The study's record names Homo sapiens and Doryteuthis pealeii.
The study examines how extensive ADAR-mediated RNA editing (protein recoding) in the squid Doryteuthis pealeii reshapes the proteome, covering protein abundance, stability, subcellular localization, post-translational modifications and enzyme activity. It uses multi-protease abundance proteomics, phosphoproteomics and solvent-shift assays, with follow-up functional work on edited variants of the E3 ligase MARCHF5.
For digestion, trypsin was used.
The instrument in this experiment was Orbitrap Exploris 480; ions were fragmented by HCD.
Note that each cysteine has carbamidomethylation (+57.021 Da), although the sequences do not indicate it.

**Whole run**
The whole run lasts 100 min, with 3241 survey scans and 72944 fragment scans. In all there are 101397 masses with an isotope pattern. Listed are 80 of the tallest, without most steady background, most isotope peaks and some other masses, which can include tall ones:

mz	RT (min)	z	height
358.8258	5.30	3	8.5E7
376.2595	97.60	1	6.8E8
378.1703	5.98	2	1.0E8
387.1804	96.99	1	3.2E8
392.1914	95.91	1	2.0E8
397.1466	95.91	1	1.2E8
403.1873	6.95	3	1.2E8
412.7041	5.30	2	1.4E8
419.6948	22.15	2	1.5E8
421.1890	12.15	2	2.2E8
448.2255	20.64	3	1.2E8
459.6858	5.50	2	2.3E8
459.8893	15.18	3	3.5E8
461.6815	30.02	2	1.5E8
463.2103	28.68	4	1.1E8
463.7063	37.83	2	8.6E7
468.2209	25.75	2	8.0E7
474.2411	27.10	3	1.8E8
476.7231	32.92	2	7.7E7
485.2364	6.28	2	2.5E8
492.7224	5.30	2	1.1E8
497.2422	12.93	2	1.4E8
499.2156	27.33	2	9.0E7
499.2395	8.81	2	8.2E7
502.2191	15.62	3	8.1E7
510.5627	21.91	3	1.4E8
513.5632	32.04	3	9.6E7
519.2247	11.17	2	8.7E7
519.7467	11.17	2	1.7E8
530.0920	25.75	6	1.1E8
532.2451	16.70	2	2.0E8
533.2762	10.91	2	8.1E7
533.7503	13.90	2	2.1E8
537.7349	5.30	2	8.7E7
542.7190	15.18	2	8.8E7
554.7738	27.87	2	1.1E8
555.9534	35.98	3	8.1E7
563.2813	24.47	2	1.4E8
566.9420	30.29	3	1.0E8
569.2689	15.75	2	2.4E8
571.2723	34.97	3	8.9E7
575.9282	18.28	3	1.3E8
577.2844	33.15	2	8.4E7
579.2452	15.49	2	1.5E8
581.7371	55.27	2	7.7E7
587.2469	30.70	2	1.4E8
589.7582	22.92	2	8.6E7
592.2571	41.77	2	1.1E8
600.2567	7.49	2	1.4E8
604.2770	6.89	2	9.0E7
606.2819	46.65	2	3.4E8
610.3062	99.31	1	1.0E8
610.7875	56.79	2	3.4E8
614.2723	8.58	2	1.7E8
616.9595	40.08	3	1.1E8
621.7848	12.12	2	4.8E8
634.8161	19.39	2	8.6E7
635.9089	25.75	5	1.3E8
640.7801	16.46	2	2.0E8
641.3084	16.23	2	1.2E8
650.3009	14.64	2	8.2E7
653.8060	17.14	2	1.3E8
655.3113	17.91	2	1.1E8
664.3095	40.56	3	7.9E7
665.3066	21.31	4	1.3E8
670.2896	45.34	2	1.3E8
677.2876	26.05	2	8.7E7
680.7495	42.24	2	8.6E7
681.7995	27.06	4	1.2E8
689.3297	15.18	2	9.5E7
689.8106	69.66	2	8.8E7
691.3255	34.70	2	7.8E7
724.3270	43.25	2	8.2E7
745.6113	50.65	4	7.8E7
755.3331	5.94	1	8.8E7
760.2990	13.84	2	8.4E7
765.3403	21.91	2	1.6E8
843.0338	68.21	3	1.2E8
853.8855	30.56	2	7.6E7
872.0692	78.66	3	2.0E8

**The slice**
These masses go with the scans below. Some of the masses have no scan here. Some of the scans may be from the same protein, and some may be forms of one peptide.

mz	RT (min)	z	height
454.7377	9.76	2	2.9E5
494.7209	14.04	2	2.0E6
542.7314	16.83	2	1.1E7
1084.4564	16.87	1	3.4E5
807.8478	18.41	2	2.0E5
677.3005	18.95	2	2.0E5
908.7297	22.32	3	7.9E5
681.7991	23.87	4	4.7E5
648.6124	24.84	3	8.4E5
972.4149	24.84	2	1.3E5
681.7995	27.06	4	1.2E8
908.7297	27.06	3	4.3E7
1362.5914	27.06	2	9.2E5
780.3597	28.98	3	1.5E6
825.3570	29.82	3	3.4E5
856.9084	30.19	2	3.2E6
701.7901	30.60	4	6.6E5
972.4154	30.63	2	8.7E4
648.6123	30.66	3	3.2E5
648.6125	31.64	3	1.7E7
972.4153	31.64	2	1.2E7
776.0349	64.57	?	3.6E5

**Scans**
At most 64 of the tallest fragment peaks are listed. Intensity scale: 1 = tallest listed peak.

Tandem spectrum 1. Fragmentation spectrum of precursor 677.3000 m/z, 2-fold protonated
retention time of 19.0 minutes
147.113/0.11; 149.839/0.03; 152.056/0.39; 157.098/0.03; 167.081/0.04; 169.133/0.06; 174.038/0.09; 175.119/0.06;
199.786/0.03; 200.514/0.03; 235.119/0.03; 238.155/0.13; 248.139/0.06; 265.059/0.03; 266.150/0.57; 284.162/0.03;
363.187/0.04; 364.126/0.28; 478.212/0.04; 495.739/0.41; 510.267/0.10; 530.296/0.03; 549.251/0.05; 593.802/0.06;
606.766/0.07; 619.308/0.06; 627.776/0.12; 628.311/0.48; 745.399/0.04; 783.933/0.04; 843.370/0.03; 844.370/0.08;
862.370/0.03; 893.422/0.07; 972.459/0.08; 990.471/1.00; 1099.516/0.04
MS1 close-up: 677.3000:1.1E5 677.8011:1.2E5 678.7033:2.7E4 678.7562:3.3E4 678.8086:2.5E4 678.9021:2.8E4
Proposed sequence: S[Phospho]PVPSEKADSEK, probability 98%
Source protein: Neurofilament protein (NF220, Q25388, Doryteuthis pealeii)
Peaks accounted for: 147.113 y1 | 363.187 y3 | 478.212 y4 | 549.251 y5 | 893.422 y8 | 990.471 y9 | 495.739 y9^2 | 593.802 y11^2 | 265.059 b2 | 364.126 b3 | 972.459 y9-H2O | 167.081 b2-H3PO4 | 266.150 b3-H3PO4 | 628.311 parent-H3PO4^2 | 284.162 int. VPS

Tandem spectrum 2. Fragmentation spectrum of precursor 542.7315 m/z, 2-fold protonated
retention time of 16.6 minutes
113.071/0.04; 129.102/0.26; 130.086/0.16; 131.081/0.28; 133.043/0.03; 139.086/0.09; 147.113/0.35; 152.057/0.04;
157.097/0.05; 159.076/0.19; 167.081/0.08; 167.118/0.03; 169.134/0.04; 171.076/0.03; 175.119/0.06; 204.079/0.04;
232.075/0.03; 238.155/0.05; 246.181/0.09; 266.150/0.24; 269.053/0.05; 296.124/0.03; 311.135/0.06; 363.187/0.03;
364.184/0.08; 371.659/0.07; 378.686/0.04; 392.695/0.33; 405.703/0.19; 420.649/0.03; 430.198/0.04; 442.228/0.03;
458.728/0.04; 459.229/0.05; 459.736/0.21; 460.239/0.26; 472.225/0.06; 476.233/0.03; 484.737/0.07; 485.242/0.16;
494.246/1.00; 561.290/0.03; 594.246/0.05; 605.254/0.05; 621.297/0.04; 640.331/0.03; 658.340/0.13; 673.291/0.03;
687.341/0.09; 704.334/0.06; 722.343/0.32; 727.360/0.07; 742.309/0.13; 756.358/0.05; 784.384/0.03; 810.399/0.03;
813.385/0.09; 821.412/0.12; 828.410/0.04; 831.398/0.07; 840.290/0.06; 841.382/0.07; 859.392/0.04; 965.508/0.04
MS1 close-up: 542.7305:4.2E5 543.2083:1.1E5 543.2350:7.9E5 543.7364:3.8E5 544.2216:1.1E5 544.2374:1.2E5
Proposed sequence: SATS[Phospho]PTPSEK, probability 99%
Source protein: Neurofilament protein (NF220, Q25388, Doryteuthis pealeii)
Peaks accounted for: 147.113 y1 | 363.187 y3 | 460.239 y4 | 561.290 y5 | 658.340 y6 | 159.076 b2 | 129.102 y1-H2O | 130.086 y1-NH3 | 442.228 y4-H2O | 640.331 y6-H2O | 727.360 y7-H3PO4 | 364.184 y7-H3PO4^2 | 828.410 y8-H3PO4 | 131.081 a2

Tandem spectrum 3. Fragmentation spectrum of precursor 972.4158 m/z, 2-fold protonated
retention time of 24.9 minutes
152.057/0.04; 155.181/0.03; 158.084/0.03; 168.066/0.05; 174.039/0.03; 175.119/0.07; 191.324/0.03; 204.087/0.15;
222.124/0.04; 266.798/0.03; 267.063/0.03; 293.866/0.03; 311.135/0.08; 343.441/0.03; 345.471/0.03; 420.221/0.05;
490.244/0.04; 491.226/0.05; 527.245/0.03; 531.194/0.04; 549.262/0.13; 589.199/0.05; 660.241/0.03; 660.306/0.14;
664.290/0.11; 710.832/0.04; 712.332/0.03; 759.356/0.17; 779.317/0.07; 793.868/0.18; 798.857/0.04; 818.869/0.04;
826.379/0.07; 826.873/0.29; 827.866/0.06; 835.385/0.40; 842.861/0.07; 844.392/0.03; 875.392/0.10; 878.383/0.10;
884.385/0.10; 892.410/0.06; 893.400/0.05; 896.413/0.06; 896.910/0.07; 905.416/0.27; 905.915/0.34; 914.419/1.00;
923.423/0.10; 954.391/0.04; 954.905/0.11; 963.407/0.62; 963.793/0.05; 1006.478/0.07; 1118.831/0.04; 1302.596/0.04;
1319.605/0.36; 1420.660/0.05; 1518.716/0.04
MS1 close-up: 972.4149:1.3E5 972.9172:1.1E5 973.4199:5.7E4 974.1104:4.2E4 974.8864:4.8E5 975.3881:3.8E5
Compared with scan 2, this peptide measures about 859.37 Da heavier. Moved by the same mass: scan 2's y1 to 1006.478 (y9 here), y4 to 1319.605 (y12 here), y5 to 1420.660 (y13 here).
Proposed sequence: SATS[Phospho]PTPSEKVDDESSAR, probability 99%
Source protein: Neurofilament protein (NF220, Q25388, Doryteuthis pealeii)
Peaks accounted for: 175.119 y1 | 420.221 y4 | 549.262 y5 | 664.290 y6 | 779.317 y7 | 878.383 y8 | 1006.478 y9 | 1319.605 y12 | 660.306 y12^2 | 1420.660 y13 | 710.832 y13^2 | 759.356 y14^2 | 842.861 y15^2 | 1302.596 y12-NH3 | 793.868 y15-H3PO4^2 | 844.392 y16-H3PO4^2 | 884.385 y16-H2O^2 | 527.245 b6-H3PO4 | 923.423 parent-H3PO4^2 | 963.407 parent-H2O^2

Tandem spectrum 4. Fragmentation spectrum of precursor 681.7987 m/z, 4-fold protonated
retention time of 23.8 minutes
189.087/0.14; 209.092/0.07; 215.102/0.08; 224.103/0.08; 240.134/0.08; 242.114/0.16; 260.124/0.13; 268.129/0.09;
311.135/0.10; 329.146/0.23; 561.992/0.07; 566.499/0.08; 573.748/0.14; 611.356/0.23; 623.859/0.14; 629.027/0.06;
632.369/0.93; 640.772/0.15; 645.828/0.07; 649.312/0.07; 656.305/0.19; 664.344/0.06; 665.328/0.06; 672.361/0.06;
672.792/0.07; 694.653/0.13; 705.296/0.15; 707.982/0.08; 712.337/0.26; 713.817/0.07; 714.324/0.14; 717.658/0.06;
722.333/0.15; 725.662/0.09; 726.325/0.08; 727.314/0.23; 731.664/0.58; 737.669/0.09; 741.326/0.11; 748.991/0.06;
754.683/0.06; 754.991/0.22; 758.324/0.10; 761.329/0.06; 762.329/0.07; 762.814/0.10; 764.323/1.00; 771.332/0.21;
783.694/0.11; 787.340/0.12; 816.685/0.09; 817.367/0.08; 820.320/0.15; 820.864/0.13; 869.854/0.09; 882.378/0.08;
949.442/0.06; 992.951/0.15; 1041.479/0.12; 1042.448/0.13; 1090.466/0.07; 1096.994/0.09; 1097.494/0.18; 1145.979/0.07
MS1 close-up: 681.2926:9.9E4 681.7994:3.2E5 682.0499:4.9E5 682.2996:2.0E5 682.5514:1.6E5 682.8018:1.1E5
Proposed sequence: SATSPTPSEKVDDESSARS[Phospho]PTHSDR, probability 70%; or SATSPTPSEKVDDESS[Phospho]ARSPTHSDR, probability 10%; or SATSPTPSEKVDDES[Phospho]SARSPTHSDR, probability 10%
Same sequence; the site is what is uncertain.
Source protein: Neurofilament protein (NF220, Q25388, Doryteuthis pealeii)
Peaks accounted for, taking the likeliest candidate: 712.337 y6 | 640.772 y11^2 | 705.296 y12^2 | 762.814 y13^2 | 820.320 y14^2 | 869.854 y15^2 | 1090.466 y19^2 | 727.314 y19^3 | 260.124 b3 | 656.305 y12-H3PO4^2 | 771.332 y14-H3PO4^2 | 820.864 y15-H3PO4^2 | 949.442 y17-H3PO4^2 | 992.951 y18-H3PO4^2 | 1041.479 y19-H3PO4^2 | 242.114 b3-H2O | 329.146 b4-H2O | 713.817 b14-H2O^2

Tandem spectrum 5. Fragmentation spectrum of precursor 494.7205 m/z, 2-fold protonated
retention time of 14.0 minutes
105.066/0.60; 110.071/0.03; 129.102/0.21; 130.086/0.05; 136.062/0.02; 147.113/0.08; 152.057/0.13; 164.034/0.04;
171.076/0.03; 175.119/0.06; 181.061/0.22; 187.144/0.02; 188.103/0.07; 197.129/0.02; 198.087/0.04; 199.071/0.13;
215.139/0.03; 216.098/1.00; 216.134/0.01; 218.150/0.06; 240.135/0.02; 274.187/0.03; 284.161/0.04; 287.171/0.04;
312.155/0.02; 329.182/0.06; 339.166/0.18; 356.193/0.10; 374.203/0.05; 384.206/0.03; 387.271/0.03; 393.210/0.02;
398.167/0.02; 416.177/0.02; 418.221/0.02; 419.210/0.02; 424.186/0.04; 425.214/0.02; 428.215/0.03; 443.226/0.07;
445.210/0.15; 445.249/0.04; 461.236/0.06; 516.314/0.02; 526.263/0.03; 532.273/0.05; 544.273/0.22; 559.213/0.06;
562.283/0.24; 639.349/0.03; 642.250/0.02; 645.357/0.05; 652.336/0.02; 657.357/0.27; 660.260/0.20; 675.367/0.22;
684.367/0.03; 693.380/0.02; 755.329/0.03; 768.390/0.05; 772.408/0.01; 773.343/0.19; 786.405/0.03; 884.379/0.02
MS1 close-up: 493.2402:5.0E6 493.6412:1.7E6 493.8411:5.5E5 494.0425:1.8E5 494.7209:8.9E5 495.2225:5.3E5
Proposed sequence: SQITSSS[Phospho]AK, probability 80%; or SQITSS[Phospho]SAK, probability 15%
Same sequence; the site is what is uncertain.
Source protein: Neurofilament protein (NF220, Q25388, Doryteuthis pealeii)
Peaks accounted for, taking the likeliest candidate: 147.113 y1 | 218.150 y2 | 559.213 y5 | 660.260 y6 | 773.343 y7 | 216.098 b2 | 329.182 b3 | 129.102 y1-H2O | 130.086 y1-NH3 | 287.171 y3-H3PO4 | 374.203 y4-H3PO4 | 461.236 y5-H3PO4 | 562.283 y6-H3PO4 | 642.250 y6-H2O | 675.367 y7-H3PO4 | 755.329 y7-H2O | 884.379 y8-NH3 | 198.087 b2-H2O | 199.071 b2-NH3 | 312.155 b3-NH3 | 188.103 a2 | 187.144 int. IT-CO | 197.129 int. IT-H2O | 215.139 int. IT

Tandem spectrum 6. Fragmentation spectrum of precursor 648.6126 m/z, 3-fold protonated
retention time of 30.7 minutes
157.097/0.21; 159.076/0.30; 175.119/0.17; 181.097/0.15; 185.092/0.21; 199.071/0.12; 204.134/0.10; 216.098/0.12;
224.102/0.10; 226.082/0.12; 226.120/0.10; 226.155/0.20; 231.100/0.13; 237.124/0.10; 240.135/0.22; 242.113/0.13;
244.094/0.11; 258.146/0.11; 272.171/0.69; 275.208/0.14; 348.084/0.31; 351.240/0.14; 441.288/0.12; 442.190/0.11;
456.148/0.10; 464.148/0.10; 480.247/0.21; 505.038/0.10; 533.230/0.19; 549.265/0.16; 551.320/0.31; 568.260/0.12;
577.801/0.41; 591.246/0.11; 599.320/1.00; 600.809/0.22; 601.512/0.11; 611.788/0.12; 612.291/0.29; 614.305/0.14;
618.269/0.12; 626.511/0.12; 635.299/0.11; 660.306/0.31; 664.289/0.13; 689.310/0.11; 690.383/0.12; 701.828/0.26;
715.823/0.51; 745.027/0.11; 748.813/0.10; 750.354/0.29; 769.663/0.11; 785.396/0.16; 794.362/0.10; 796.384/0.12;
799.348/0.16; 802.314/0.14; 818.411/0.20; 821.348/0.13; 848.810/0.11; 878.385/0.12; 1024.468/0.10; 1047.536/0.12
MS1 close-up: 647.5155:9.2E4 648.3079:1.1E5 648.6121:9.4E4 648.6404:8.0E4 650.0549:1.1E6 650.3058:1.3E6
Same neutral mass as scan 3, in a different charge state, but 6 min later. A modification may sit on another residue here, which would move the fragments between the two sites. Shared peaks include that scan's y1, y5, y6, y8 and y12^2.
Proposed sequence: SATSPT[Phospho]PSEKVDDESSAR, probability 98%
Source protein: Neurofilament protein (NF220, Q25388, Doryteuthis pealeii)
Peaks accounted for: 175.119 y1 | 549.265 y5 | 664.289 y6 | 878.385 y8 | 568.260 y10^2 | 611.788 y11^2 | 660.306 y12^2 | 799.348 y14^2 | 159.076 b2 | 701.828 y13-H3PO4^2 | 750.354 y14-H3PO4^2 | 242.113 b3-H2O

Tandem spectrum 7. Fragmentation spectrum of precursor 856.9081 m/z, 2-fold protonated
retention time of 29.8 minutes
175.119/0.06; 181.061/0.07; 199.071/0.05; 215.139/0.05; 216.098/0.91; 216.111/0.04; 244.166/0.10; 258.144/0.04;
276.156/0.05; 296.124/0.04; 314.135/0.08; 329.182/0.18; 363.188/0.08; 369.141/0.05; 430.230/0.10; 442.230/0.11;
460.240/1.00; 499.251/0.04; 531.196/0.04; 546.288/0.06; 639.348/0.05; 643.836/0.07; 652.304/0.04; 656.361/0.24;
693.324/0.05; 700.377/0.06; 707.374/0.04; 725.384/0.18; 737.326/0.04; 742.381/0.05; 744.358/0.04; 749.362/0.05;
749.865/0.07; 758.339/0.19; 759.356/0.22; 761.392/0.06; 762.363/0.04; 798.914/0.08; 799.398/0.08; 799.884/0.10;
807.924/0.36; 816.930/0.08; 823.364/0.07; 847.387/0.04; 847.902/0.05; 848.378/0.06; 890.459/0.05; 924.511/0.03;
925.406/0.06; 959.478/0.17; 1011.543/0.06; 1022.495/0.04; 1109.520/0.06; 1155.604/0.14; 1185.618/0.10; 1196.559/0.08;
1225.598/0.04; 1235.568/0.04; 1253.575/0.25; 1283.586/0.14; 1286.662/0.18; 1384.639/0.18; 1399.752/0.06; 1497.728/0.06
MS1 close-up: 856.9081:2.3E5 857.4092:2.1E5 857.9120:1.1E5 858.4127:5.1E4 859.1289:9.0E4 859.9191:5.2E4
Proposed sequence: SQITSSSAKS[Phospho]PVPSEK, probability 99%
Source protein: Neurofilament protein (NF220, Q25388, Doryteuthis pealeii)
Peaks accounted for: 276.156 y2 | 363.188 y3 | 460.240 y4 | 656.361 y6 | 823.364 y7 | 1022.495 y9 | 1109.520 y10 | 1196.559 y11 | 1283.586 y12 | 1384.639 y13 | 1497.728 y14 | 749.362 y14^2 | 216.098 b2 | 329.182 b3 | 430.230 b4 | 762.363 b8 | 890.459 b9 | 1253.575 b12 | 258.144 y2-H2O | 442.230 y4-H2O | 725.384 y7-H3PO4 | 924.511 y9-H3PO4 | 1011.543 y10-H3PO4 | 1185.618 y12-H3PO4 | 1286.662 y13-H3PO4 | 643.836 y13-H3PO4^2 | 1399.752 y14-H3PO4 | 700.377 y14-H3PO4^2 | 199.071 b2-NH3 | 499.251 b5-H2O | 744.358 b8-H2O | 959.478 b10-H3PO4 | 1155.604 b12-H3PO4 | 1235.568 b12-H2O | 807.924 parent-H3PO4^2 | 847.902 parent-H2O^2 | 215.139 int. IT | 296.124 int. PSE-H2O | 314.135 int. PSE | 749.865 y14^2 isotope

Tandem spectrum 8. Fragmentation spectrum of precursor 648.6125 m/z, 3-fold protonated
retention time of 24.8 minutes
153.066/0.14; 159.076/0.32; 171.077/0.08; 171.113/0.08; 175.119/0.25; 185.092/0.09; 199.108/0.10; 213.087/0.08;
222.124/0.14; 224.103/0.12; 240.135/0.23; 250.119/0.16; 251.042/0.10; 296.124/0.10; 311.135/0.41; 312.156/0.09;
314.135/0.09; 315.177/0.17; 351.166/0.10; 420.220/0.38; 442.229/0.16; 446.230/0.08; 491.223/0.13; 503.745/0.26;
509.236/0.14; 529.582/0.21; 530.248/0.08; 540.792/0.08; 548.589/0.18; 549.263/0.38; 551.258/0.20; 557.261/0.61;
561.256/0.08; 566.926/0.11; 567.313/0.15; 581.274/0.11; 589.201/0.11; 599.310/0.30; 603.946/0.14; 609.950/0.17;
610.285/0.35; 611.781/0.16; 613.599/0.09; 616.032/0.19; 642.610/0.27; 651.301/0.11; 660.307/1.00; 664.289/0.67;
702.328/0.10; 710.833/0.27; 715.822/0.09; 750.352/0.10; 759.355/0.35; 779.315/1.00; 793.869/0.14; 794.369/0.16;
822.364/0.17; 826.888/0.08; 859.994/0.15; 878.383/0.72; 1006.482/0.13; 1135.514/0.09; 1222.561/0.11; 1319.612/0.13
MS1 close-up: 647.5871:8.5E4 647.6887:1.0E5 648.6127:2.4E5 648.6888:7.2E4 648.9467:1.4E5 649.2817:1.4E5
The same precursor as scan 6, but 6 min earlier. A modification may sit on another residue here, which would move the fragments between the two sites. The peaks in common include scan 6's b2, y1, y5, y6, y8, y11^2 and y12^2.
Proposed sequence: SATS[Phospho]PTPSEKVDDESSAR, probability 98%
Source protein: Neurofilament protein (NF220, Q25388, Doryteuthis pealeii)
Peaks accounted for: 175.119 y1 | 420.220 y4 | 549.263 y5 | 664.289 y6 | 779.315 y7 | 878.383 y8 | 1006.482 y9 | 503.745 y9^2 | 1135.514 y10 | 1222.561 y11 | 611.781 y11^2 | 1319.612 y12 | 660.307 y12^2 | 710.833 y13^2 | 759.355 y14^2 | 159.076 b2 | 315.177 y3-H2O | 651.301 y12-H2O^2 | 750.352 y14-H2O^2 | 793.869 y15-H3PO4^2 | 642.610 parent-H2O^3 | 171.113 int. PT-CO | 185.092 int. PS | 199.108 int. PT | 296.124 int. PSE-H2O | 314.135 int. PSE | 442.229 int. PSEK | 794.369 y15-H3PO4^2 isotope

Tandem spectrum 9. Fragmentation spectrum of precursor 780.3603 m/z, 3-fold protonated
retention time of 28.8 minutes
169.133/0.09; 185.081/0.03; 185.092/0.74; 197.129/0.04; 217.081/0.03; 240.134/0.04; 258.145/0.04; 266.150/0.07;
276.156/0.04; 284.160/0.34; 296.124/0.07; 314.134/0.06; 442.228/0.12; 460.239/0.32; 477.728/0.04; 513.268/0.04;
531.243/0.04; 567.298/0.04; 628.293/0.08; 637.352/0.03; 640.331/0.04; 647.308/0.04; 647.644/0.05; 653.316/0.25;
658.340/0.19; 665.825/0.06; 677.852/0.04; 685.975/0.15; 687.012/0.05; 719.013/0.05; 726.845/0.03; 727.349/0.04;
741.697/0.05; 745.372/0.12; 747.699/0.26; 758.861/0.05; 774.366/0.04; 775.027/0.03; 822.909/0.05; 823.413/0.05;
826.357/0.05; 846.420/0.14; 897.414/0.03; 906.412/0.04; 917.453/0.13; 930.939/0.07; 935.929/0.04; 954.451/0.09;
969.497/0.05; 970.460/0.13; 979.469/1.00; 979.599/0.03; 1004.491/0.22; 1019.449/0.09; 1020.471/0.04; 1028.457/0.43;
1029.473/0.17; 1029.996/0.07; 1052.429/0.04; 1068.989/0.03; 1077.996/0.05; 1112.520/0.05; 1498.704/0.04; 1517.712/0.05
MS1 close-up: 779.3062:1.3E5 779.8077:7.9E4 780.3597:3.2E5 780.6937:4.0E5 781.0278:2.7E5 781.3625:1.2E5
Proposed sequence: SPVPSEKADS[Phospho]EKSATSPTPSEK, probability 98%
Source protein: Neurofilament protein (NF220, Q25388, Doryteuthis pealeii)
Peaks accounted for: 276.156 y2 | 460.239 y4 | 658.340 y6 | 745.372 y7 | 846.420 y8 | 917.453 y9 | 1004.491 y10 | 1028.457 y19^2 | 685.975 y19^3 | 1077.996 y20^2 | 185.092 b2 | 284.160 b3 | 258.145 y2-H2O | 442.228 y4-H2O | 640.331 y6-H2O | 665.825 y13-H3PO4^2 | 758.861 y15-H3PO4^2 | 822.909 y16-H3PO4^2 | 930.939 y18-H3PO4^2 | 979.469 y19-H3PO4^2 | 1019.449 y19-H2O^2 | 1068.989 y20-H2O^2 | 266.150 b3-H2O | 747.699 parent-H3PO4^3 | 169.133 int. PV-CO | 197.129 int. PV | 217.081 int. SE | 296.124 int. PSE-H2O | 314.134 int. PSE | 513.268 int. PSEKA | 628.293 int. PSEKAD | 823.413 y16-H3PO4^2 isotope

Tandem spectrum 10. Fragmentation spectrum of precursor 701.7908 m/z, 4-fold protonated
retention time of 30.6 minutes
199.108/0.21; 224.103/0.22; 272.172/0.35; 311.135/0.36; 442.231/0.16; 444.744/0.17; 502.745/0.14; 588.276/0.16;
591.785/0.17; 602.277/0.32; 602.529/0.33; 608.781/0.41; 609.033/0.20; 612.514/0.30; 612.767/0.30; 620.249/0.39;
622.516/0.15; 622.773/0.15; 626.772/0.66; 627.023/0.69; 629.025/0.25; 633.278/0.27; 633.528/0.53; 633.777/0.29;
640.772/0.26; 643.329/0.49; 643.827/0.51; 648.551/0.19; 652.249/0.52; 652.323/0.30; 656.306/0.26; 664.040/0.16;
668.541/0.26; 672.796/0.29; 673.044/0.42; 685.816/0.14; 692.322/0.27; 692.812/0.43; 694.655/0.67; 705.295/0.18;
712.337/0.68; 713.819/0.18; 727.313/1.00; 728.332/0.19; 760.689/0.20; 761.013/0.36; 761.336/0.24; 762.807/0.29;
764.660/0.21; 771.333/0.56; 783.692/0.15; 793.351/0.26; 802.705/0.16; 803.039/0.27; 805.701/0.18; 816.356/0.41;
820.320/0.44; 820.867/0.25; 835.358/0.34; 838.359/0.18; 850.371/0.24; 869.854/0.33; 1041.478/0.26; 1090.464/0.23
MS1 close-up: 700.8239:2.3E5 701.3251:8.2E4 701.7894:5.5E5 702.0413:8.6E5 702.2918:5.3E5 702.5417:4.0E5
Proposed sequence: SATS[Phospho]PTPSEKVDDESSARS[Phospho]PTHSDR, probability 45%; or S[Phospho]ATSPTPSEKVDDESSARS[Phospho]PTHSDR, probability 10%; or SATSPT[Phospho]PSEKVDDESSARS[Phospho]PTHSDR, probability 10%
Same sequence; the site is what is uncertain.
Source protein: Neurofilament protein (NF220, Q25388, Doryteuthis pealeii), if the peptide is right
Peaks accounted for, taking the likeliest candidate: 712.337 y6 | 705.295 y12^2 | 820.320 y14^2 | 869.854 y15^2 | 1090.464 y19^2 | 727.313 y19^3 | 793.351 y21^3 | 640.772 b12^2 | 762.807 b14^2 | 656.306 y12-H3PO4^2 | 771.333 y14-H3PO4^2 | 820.867 y15-H3PO4^2 | 1041.478 y19-H3PO4^2 | 591.785 b12-H3PO4^2 | 713.819 b14-H3PO4^2 | 442.231 int. PSEK

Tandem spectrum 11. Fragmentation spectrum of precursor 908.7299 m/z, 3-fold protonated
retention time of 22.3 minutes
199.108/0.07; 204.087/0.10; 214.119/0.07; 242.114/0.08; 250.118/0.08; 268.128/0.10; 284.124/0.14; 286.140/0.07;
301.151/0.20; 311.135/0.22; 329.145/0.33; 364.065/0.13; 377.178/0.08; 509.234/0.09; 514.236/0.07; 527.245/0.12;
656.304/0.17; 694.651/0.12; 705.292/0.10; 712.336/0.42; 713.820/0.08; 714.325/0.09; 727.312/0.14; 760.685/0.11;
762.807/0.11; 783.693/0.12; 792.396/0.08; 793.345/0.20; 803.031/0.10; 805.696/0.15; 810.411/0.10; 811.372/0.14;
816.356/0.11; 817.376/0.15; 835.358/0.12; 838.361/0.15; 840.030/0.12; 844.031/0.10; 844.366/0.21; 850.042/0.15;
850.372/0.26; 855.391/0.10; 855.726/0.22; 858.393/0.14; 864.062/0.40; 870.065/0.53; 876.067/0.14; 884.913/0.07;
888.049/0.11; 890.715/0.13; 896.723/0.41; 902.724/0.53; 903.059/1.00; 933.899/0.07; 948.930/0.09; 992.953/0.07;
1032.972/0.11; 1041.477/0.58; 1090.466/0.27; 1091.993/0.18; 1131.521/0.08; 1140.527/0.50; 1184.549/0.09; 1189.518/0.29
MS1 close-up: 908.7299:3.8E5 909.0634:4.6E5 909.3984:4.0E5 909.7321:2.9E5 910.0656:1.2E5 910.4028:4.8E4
Proposed sequence: SATSPTPSEKVDDESSARS[Phospho]PTHSDR, probability 80%; or SATSPTPSEKVDDES[Phospho]SARSPTHSDR, probability 5%
Same sequence; the site is what is uncertain.
Source protein: Neurofilament protein (NF220, Q25388, Doryteuthis pealeii)
Peaks accounted for, taking the likeliest candidate: 377.178 y3 | 514.236 y4 | 712.336 y6 | 705.292 y12^2 | 762.807 y13^2 | 933.899 y16^2 | 1090.466 y19^2 | 1189.518 y21^2 | 656.304 y12-H3PO4^2 | 884.913 y16-H3PO4^2 | 992.953 y18-H3PO4^2 | 1041.477 y19-H3PO4^2 | 1091.993 y20-H3PO4^2 | 1140.527 y21-H3PO4^2 | 242.114 b3-H2O | 329.145 b4-H2O | 527.245 b6-H2O | 713.820 b14-H2O^2 | 876.067 parent-H3PO4^3 | 902.724 parent-H2O^3 | 903.059 parent-NH3^3 | 199.108 int. PT | 268.128 int. TSP-H2O | 286.140 int. TSP | 714.325 b14-H2O^2 isotope

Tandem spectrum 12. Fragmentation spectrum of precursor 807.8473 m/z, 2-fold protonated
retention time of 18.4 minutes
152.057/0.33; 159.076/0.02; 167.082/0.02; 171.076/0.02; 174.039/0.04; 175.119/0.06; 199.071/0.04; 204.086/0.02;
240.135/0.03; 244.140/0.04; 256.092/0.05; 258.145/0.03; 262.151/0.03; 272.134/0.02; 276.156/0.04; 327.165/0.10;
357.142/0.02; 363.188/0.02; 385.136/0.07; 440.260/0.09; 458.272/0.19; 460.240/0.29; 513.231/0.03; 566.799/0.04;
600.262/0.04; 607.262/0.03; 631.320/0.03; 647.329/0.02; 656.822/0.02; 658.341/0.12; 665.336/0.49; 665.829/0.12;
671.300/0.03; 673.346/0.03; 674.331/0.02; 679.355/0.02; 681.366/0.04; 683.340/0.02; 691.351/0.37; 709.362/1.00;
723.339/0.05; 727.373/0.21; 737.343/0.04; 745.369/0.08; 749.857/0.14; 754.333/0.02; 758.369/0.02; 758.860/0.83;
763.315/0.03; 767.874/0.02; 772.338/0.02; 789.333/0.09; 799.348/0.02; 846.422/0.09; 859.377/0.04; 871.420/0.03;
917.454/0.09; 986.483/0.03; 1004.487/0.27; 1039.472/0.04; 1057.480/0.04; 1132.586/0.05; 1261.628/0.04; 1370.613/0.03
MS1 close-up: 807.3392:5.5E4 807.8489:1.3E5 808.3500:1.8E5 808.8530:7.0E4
Relative to scan 2, the neutral mass is about 530.23 Da heavier. Shared peaks include that scan's y3, y4 and y6.
Proposed sequence: ADS[Phospho]EKSATSPTPSEK, probability 99%
Source protein: Neurofilament protein (NF220, Q25388, Doryteuthis pealeii)
Peaks accounted for: 276.156 y2 | 363.188 y3 | 460.240 y4 | 658.341 y6 | 745.369 y7 | 846.422 y8 | 917.454 y9 | 1004.487 y10 | 1132.586 y11 | 566.799 y11^2 | 1261.628 y12 | 631.320 y12^2 | 772.338 y14^2 | 385.136 b7^2 | 258.145 y2-H2O | 727.373 y7-H2O | 986.483 y10-H2O | 665.829 y13-H3PO4^2 | 723.339 y14-H3PO4^2 | 763.315 y14-H2O^2 | 256.092 b3-H3PO4 | 513.231 b5-H3PO4 | 600.262 b6-H3PO4 | 671.300 b7-H3PO4 | 859.377 b9-H3PO4 | 1057.480 b11-H3PO4 | 1370.613 b14-H3PO4 | 159.076 a2 | 758.860 parent-H3PO4^2 | 799.348 parent-NH3^2

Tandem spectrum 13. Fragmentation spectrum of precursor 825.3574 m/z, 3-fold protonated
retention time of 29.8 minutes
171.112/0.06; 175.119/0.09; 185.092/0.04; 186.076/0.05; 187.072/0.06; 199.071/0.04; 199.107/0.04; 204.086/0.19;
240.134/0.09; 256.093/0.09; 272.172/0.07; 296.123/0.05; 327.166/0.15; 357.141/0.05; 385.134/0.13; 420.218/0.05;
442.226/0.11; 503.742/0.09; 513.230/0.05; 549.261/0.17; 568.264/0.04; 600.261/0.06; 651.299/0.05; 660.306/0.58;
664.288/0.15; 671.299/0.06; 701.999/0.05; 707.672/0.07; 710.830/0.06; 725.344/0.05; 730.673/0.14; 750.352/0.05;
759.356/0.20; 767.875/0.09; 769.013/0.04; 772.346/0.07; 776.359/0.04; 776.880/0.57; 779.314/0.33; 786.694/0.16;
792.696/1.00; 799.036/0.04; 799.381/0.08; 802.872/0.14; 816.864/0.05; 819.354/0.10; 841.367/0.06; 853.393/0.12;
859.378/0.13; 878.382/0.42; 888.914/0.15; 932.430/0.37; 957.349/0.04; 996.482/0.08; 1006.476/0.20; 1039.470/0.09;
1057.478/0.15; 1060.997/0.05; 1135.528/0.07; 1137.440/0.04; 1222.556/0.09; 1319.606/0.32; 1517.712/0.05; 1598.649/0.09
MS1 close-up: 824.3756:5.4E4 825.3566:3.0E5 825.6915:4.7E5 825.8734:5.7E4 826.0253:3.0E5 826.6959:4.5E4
Relative to scan 3, the neutral mass is about 530.23 Da heavier. Recurring here: that scan's y6, y7, y8, y9, y12, y12^2, y13^2 and y14^2.
Proposed sequence: ADS[Phospho]EKSATSPTPSEKVDDESSAR, probability 99%
Source protein: Neurofilament protein (NF220, Q25388, Doryteuthis pealeii)
Peaks accounted for: 175.119 y1 | 420.218 y4 | 549.261 y5 | 664.288 y6 | 779.314 y7 | 878.382 y8 | 1006.476 y9 | 503.742 y9^2 | 1135.528 y10 | 568.264 y10^2 | 1222.556 y11 | 1319.606 y12 | 660.306 y12^2 | 710.830 y13^2 | 1517.712 y14 | 759.356 y14^2 | 802.872 y15^2 | 853.393 y16^2 | 888.914 y17^2 | 932.430 y18^2 | 996.482 y19^2 | 1060.997 y20^2 | 707.672 y20^3 | 187.072 b2 | 957.349 b9 | 651.299 y12-H2O^2 | 750.352 y14-H2O^2 | 256.093 b3-H3PO4 | 513.230 b5-H3PO4 | 600.261 b6-H3PO4 | 671.299 b7-H3PO4 | 772.346 b8-H3PO4 | 859.378 b9-H3PO4 | 1057.478 b11-H3PO4 | 1137.440 b11-H2O | 799.381 b16-H3PO4^2 | 792.696 parent-H3PO4^3 | 819.354 parent-H2O^3 | 171.112 int. PT-CO | 185.092 int. SP | 199.107 int. PT | 442.226 int. PSEK

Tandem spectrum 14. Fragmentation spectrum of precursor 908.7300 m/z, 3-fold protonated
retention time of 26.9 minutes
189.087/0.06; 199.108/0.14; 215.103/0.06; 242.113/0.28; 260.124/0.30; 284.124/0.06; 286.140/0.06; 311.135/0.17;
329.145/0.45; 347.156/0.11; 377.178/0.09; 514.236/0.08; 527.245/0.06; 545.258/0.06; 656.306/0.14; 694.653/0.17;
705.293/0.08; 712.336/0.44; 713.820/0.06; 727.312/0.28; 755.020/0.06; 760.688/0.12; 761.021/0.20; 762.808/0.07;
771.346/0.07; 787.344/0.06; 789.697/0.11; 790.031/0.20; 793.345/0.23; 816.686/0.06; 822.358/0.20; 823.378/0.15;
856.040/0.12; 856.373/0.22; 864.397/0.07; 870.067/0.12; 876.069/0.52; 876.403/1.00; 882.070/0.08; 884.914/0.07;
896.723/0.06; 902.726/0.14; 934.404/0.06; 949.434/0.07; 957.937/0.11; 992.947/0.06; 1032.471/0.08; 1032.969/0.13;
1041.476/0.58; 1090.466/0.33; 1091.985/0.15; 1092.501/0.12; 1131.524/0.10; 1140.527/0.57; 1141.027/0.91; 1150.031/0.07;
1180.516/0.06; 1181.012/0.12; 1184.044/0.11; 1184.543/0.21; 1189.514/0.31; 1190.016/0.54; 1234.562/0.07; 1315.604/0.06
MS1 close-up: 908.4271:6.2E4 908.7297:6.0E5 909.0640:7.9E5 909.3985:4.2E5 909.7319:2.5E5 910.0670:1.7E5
Proposed sequence: SATSPTPSEKVDDESSARS[Phospho]PTHSDR, probability 90%
Source protein: Neurofilament protein (NF220, Q25388, Doryteuthis pealeii)
Peaks accounted for: 377.178 y3 | 514.236 y4 | 712.336 y6 | 705.293 y12^2 | 762.808 y13^2 | 1090.466 y19^2 | 1189.514 y21^2 | 822.358 y22^3 | 856.040 y23^3 | 260.124 b3 | 347.156 b4 | 545.258 b6 | 1315.604 b13 | 656.306 y12-H3PO4^2 | 884.914 y16-H3PO4^2 | 949.434 y17-H3PO4^2 | 992.947 y18-H3PO4^2 | 1041.476 y19-H3PO4^2 | 1140.527 y21-H3PO4^2 | 1180.516 y21-H2O^2 | 1181.012 y21-NH3^2 | 1184.044 y22-H3PO4^2 | 1234.562 y23-H3PO4^2 | 242.113 b3-H2O | 329.145 b4-H2O | 527.245 b6-H2O | 713.820 b14-H2O^2 | 957.937 b19-H3PO4^2 | 876.069 parent-H3PO4^3 | 902.726 parent-H2O^3 | 189.087 int. TS | 199.108 int. PT | 215.103 int. VD | 286.140 int. TSP | 856.373 y23^3 isotope | 876.403 parent-H3PO4^3 isotope | 1141.027 y21-H3PO4^2 isotope | 1184.543 y22-H3PO4^2 isotope | 1190.016 y21^2 isotope

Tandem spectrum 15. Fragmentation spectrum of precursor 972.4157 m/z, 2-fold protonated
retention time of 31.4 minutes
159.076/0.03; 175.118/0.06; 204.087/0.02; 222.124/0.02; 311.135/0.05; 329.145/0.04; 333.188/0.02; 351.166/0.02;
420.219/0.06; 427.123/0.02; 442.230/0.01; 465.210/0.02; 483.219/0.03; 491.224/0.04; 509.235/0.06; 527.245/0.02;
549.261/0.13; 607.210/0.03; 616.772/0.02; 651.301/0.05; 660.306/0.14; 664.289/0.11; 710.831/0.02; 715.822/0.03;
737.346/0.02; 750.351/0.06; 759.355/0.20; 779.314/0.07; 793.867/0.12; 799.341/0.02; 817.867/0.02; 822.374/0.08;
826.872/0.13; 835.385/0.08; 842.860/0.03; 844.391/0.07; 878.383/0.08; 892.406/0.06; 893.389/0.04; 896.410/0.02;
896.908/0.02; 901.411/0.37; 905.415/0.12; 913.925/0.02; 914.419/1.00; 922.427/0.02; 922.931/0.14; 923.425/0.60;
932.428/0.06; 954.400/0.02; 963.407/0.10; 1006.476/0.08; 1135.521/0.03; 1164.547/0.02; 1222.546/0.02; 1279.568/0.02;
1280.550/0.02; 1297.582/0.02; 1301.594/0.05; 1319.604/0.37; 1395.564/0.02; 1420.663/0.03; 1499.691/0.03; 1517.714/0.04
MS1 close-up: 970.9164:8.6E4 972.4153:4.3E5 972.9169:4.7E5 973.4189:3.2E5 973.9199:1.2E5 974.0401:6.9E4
Same precursor as scan 3, but 7 min later. Shared peaks include scan 3's y8, y9, y12, y12^2, y13, y13^2, y14^2 and y15^2.
Proposed sequence: SATS[Phospho]PTPSEKVDDESSAR, probability 99%
Source protein: Neurofilament protein (NF220, Q25388, Doryteuthis pealeii)
Peaks accounted for: 175.118 y1 | 333.188 y3 | 420.219 y4 | 549.261 y5 | 664.289 y6 | 779.314 y7 | 878.383 y8 | 1006.476 y9 | 1135.521 y10 | 1222.546 y11 | 1319.604 y12 | 660.306 y12^2 | 1420.663 y13 | 710.831 y13^2 | 1517.714 y14 | 759.355 y14^2 | 842.860 y15^2 | 159.076 b2 | 427.123 b4 | 1395.564 b13 | 1301.594 y12-H2O | 651.301 y12-H2O^2 | 1499.691 y14-H2O | 750.351 y14-H2O^2 | 793.867 y15-H3PO4^2 | 844.391 y16-H3PO4^2 | 329.145 b4-H3PO4 | 527.245 b6-H3PO4 | 607.210 b6-H2O | 1297.582 b13-H3PO4 | 923.425 parent-H3PO4^2 | 963.407 parent-H2O^2 | 442.230 int. PSEK

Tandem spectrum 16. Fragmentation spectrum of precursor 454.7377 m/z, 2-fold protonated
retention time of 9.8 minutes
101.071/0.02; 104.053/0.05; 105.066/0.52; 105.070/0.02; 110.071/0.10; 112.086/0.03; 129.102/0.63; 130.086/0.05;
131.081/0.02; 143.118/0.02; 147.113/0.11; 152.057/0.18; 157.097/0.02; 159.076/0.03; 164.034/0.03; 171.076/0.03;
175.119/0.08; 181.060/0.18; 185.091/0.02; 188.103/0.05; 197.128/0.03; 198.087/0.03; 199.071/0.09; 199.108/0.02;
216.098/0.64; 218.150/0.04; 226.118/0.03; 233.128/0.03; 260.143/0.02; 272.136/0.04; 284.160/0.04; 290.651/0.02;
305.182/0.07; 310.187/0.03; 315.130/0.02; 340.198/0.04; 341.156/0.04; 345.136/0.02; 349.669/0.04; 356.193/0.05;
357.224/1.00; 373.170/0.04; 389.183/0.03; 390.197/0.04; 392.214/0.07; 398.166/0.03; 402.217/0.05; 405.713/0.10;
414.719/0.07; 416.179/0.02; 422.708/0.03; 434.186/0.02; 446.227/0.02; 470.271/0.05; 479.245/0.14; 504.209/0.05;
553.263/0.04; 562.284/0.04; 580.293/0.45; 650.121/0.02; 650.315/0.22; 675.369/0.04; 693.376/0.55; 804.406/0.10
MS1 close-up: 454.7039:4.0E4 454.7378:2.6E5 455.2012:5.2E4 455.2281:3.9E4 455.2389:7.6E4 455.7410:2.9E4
Relative to scan 7, this peptide measures about 804.34 Da lighter. Shared peaks include scan 7's b2. Shifted by that mass: that scan's y9 to 218.150 (y2 here), y10 to 305.182 (y3 here), y11 to 392.214 (y4 here), y12 to 479.245 (y5 here), y13 to 580.293 (y6 here).
Proposed sequence: SQITSSSAK, probability 99%
Source protein: Neurofilament protein (NF220, Q25388, Doryteuthis pealeii)
Peaks accounted for: 147.113 y1 | 218.150 y2 | 305.182 y3 | 392.214 y4 | 479.245 y5 | 580.293 y6 | 290.651 y6^2 | 693.376 y7 | 216.098 b2 | 129.102 y1-H2O | 130.086 y1-NH3 | 562.284 y6-H2O | 675.369 y7-H2O | 804.406 y8-NH3 | 402.217 y8-H2O^2 | 198.087 b2-H2O | 199.071 b2-NH3 | 188.103 a2 | 446.227 parent-NH3^2 | 101.071 immonium Q

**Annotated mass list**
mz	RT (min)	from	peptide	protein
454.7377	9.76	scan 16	SQITSSSAK	NF220
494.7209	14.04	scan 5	SQITSSS[Phospho]AK (site uncertain)	NF220
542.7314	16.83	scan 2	SATS[Phospho]PTPSEK	NF220
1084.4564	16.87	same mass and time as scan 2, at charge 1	SATS[Phospho]PTPSEK	NF220
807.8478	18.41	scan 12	ADS[Phospho]EKSATSPTPSEK	NF220
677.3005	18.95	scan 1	S[Phospho]PVPSEKADSEK	NF220
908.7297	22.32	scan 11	SATSPTPSEKVDDESSARS[Phospho]PTHSDR (site uncertain)	NF220
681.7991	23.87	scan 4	SATSPTPSEKVDDESSARS[Phospho]PTHSDR (site uncertain)	NF220
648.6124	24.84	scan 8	SATS[Phospho]PTPSEKVDDESSAR	NF220
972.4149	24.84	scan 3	SATS[Phospho]PTPSEKVDDESSAR	NF220
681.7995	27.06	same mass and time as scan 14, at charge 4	SATSPTPSEKVDDESSARS[Phospho]PTHSDR	NF220
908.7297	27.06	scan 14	SATSPTPSEKVDDESSARS[Phospho]PTHSDR	NF220
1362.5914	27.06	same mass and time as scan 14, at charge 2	SATSPTPSEKVDDESSARS[Phospho]PTHSDR	NF220
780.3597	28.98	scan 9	SPVPSEKADS[Phospho]EKSATSPTPSEK	NF220
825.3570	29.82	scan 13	ADS[Phospho]EKSATSPTPSEKVDDESSAR	NF220
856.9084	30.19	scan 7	SQITSSSAKS[Phospho]PVPSEK	NF220
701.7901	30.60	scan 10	SATS[Phospho]PTPSEKVDDESSARS[Phospho]PTHSDR (only a guess)	NF220, if the peptide is right
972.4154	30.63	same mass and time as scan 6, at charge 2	SATSPT[Phospho]PSEKVDDESSAR	NF220
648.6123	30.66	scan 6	SATSPT[Phospho]PSEKVDDESSAR	NF220
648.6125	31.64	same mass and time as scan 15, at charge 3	SATS[Phospho]PTPSEKVDDESSAR	NF220
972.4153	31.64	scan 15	SATS[Phospho]PTPSEKVDDESSAR	NF220
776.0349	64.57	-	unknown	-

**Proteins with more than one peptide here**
- Scans 1, 2, 3, 4, 5, 6, 7, 8, 9, 11, 12, 13, 14, 15 and 16: 9 peptides of Neurofilament protein (NF220, Q25388, Doryteuthis pealeii). These scans cover residues 834-879 of its 1200 residues. Scan 10 may belong here too.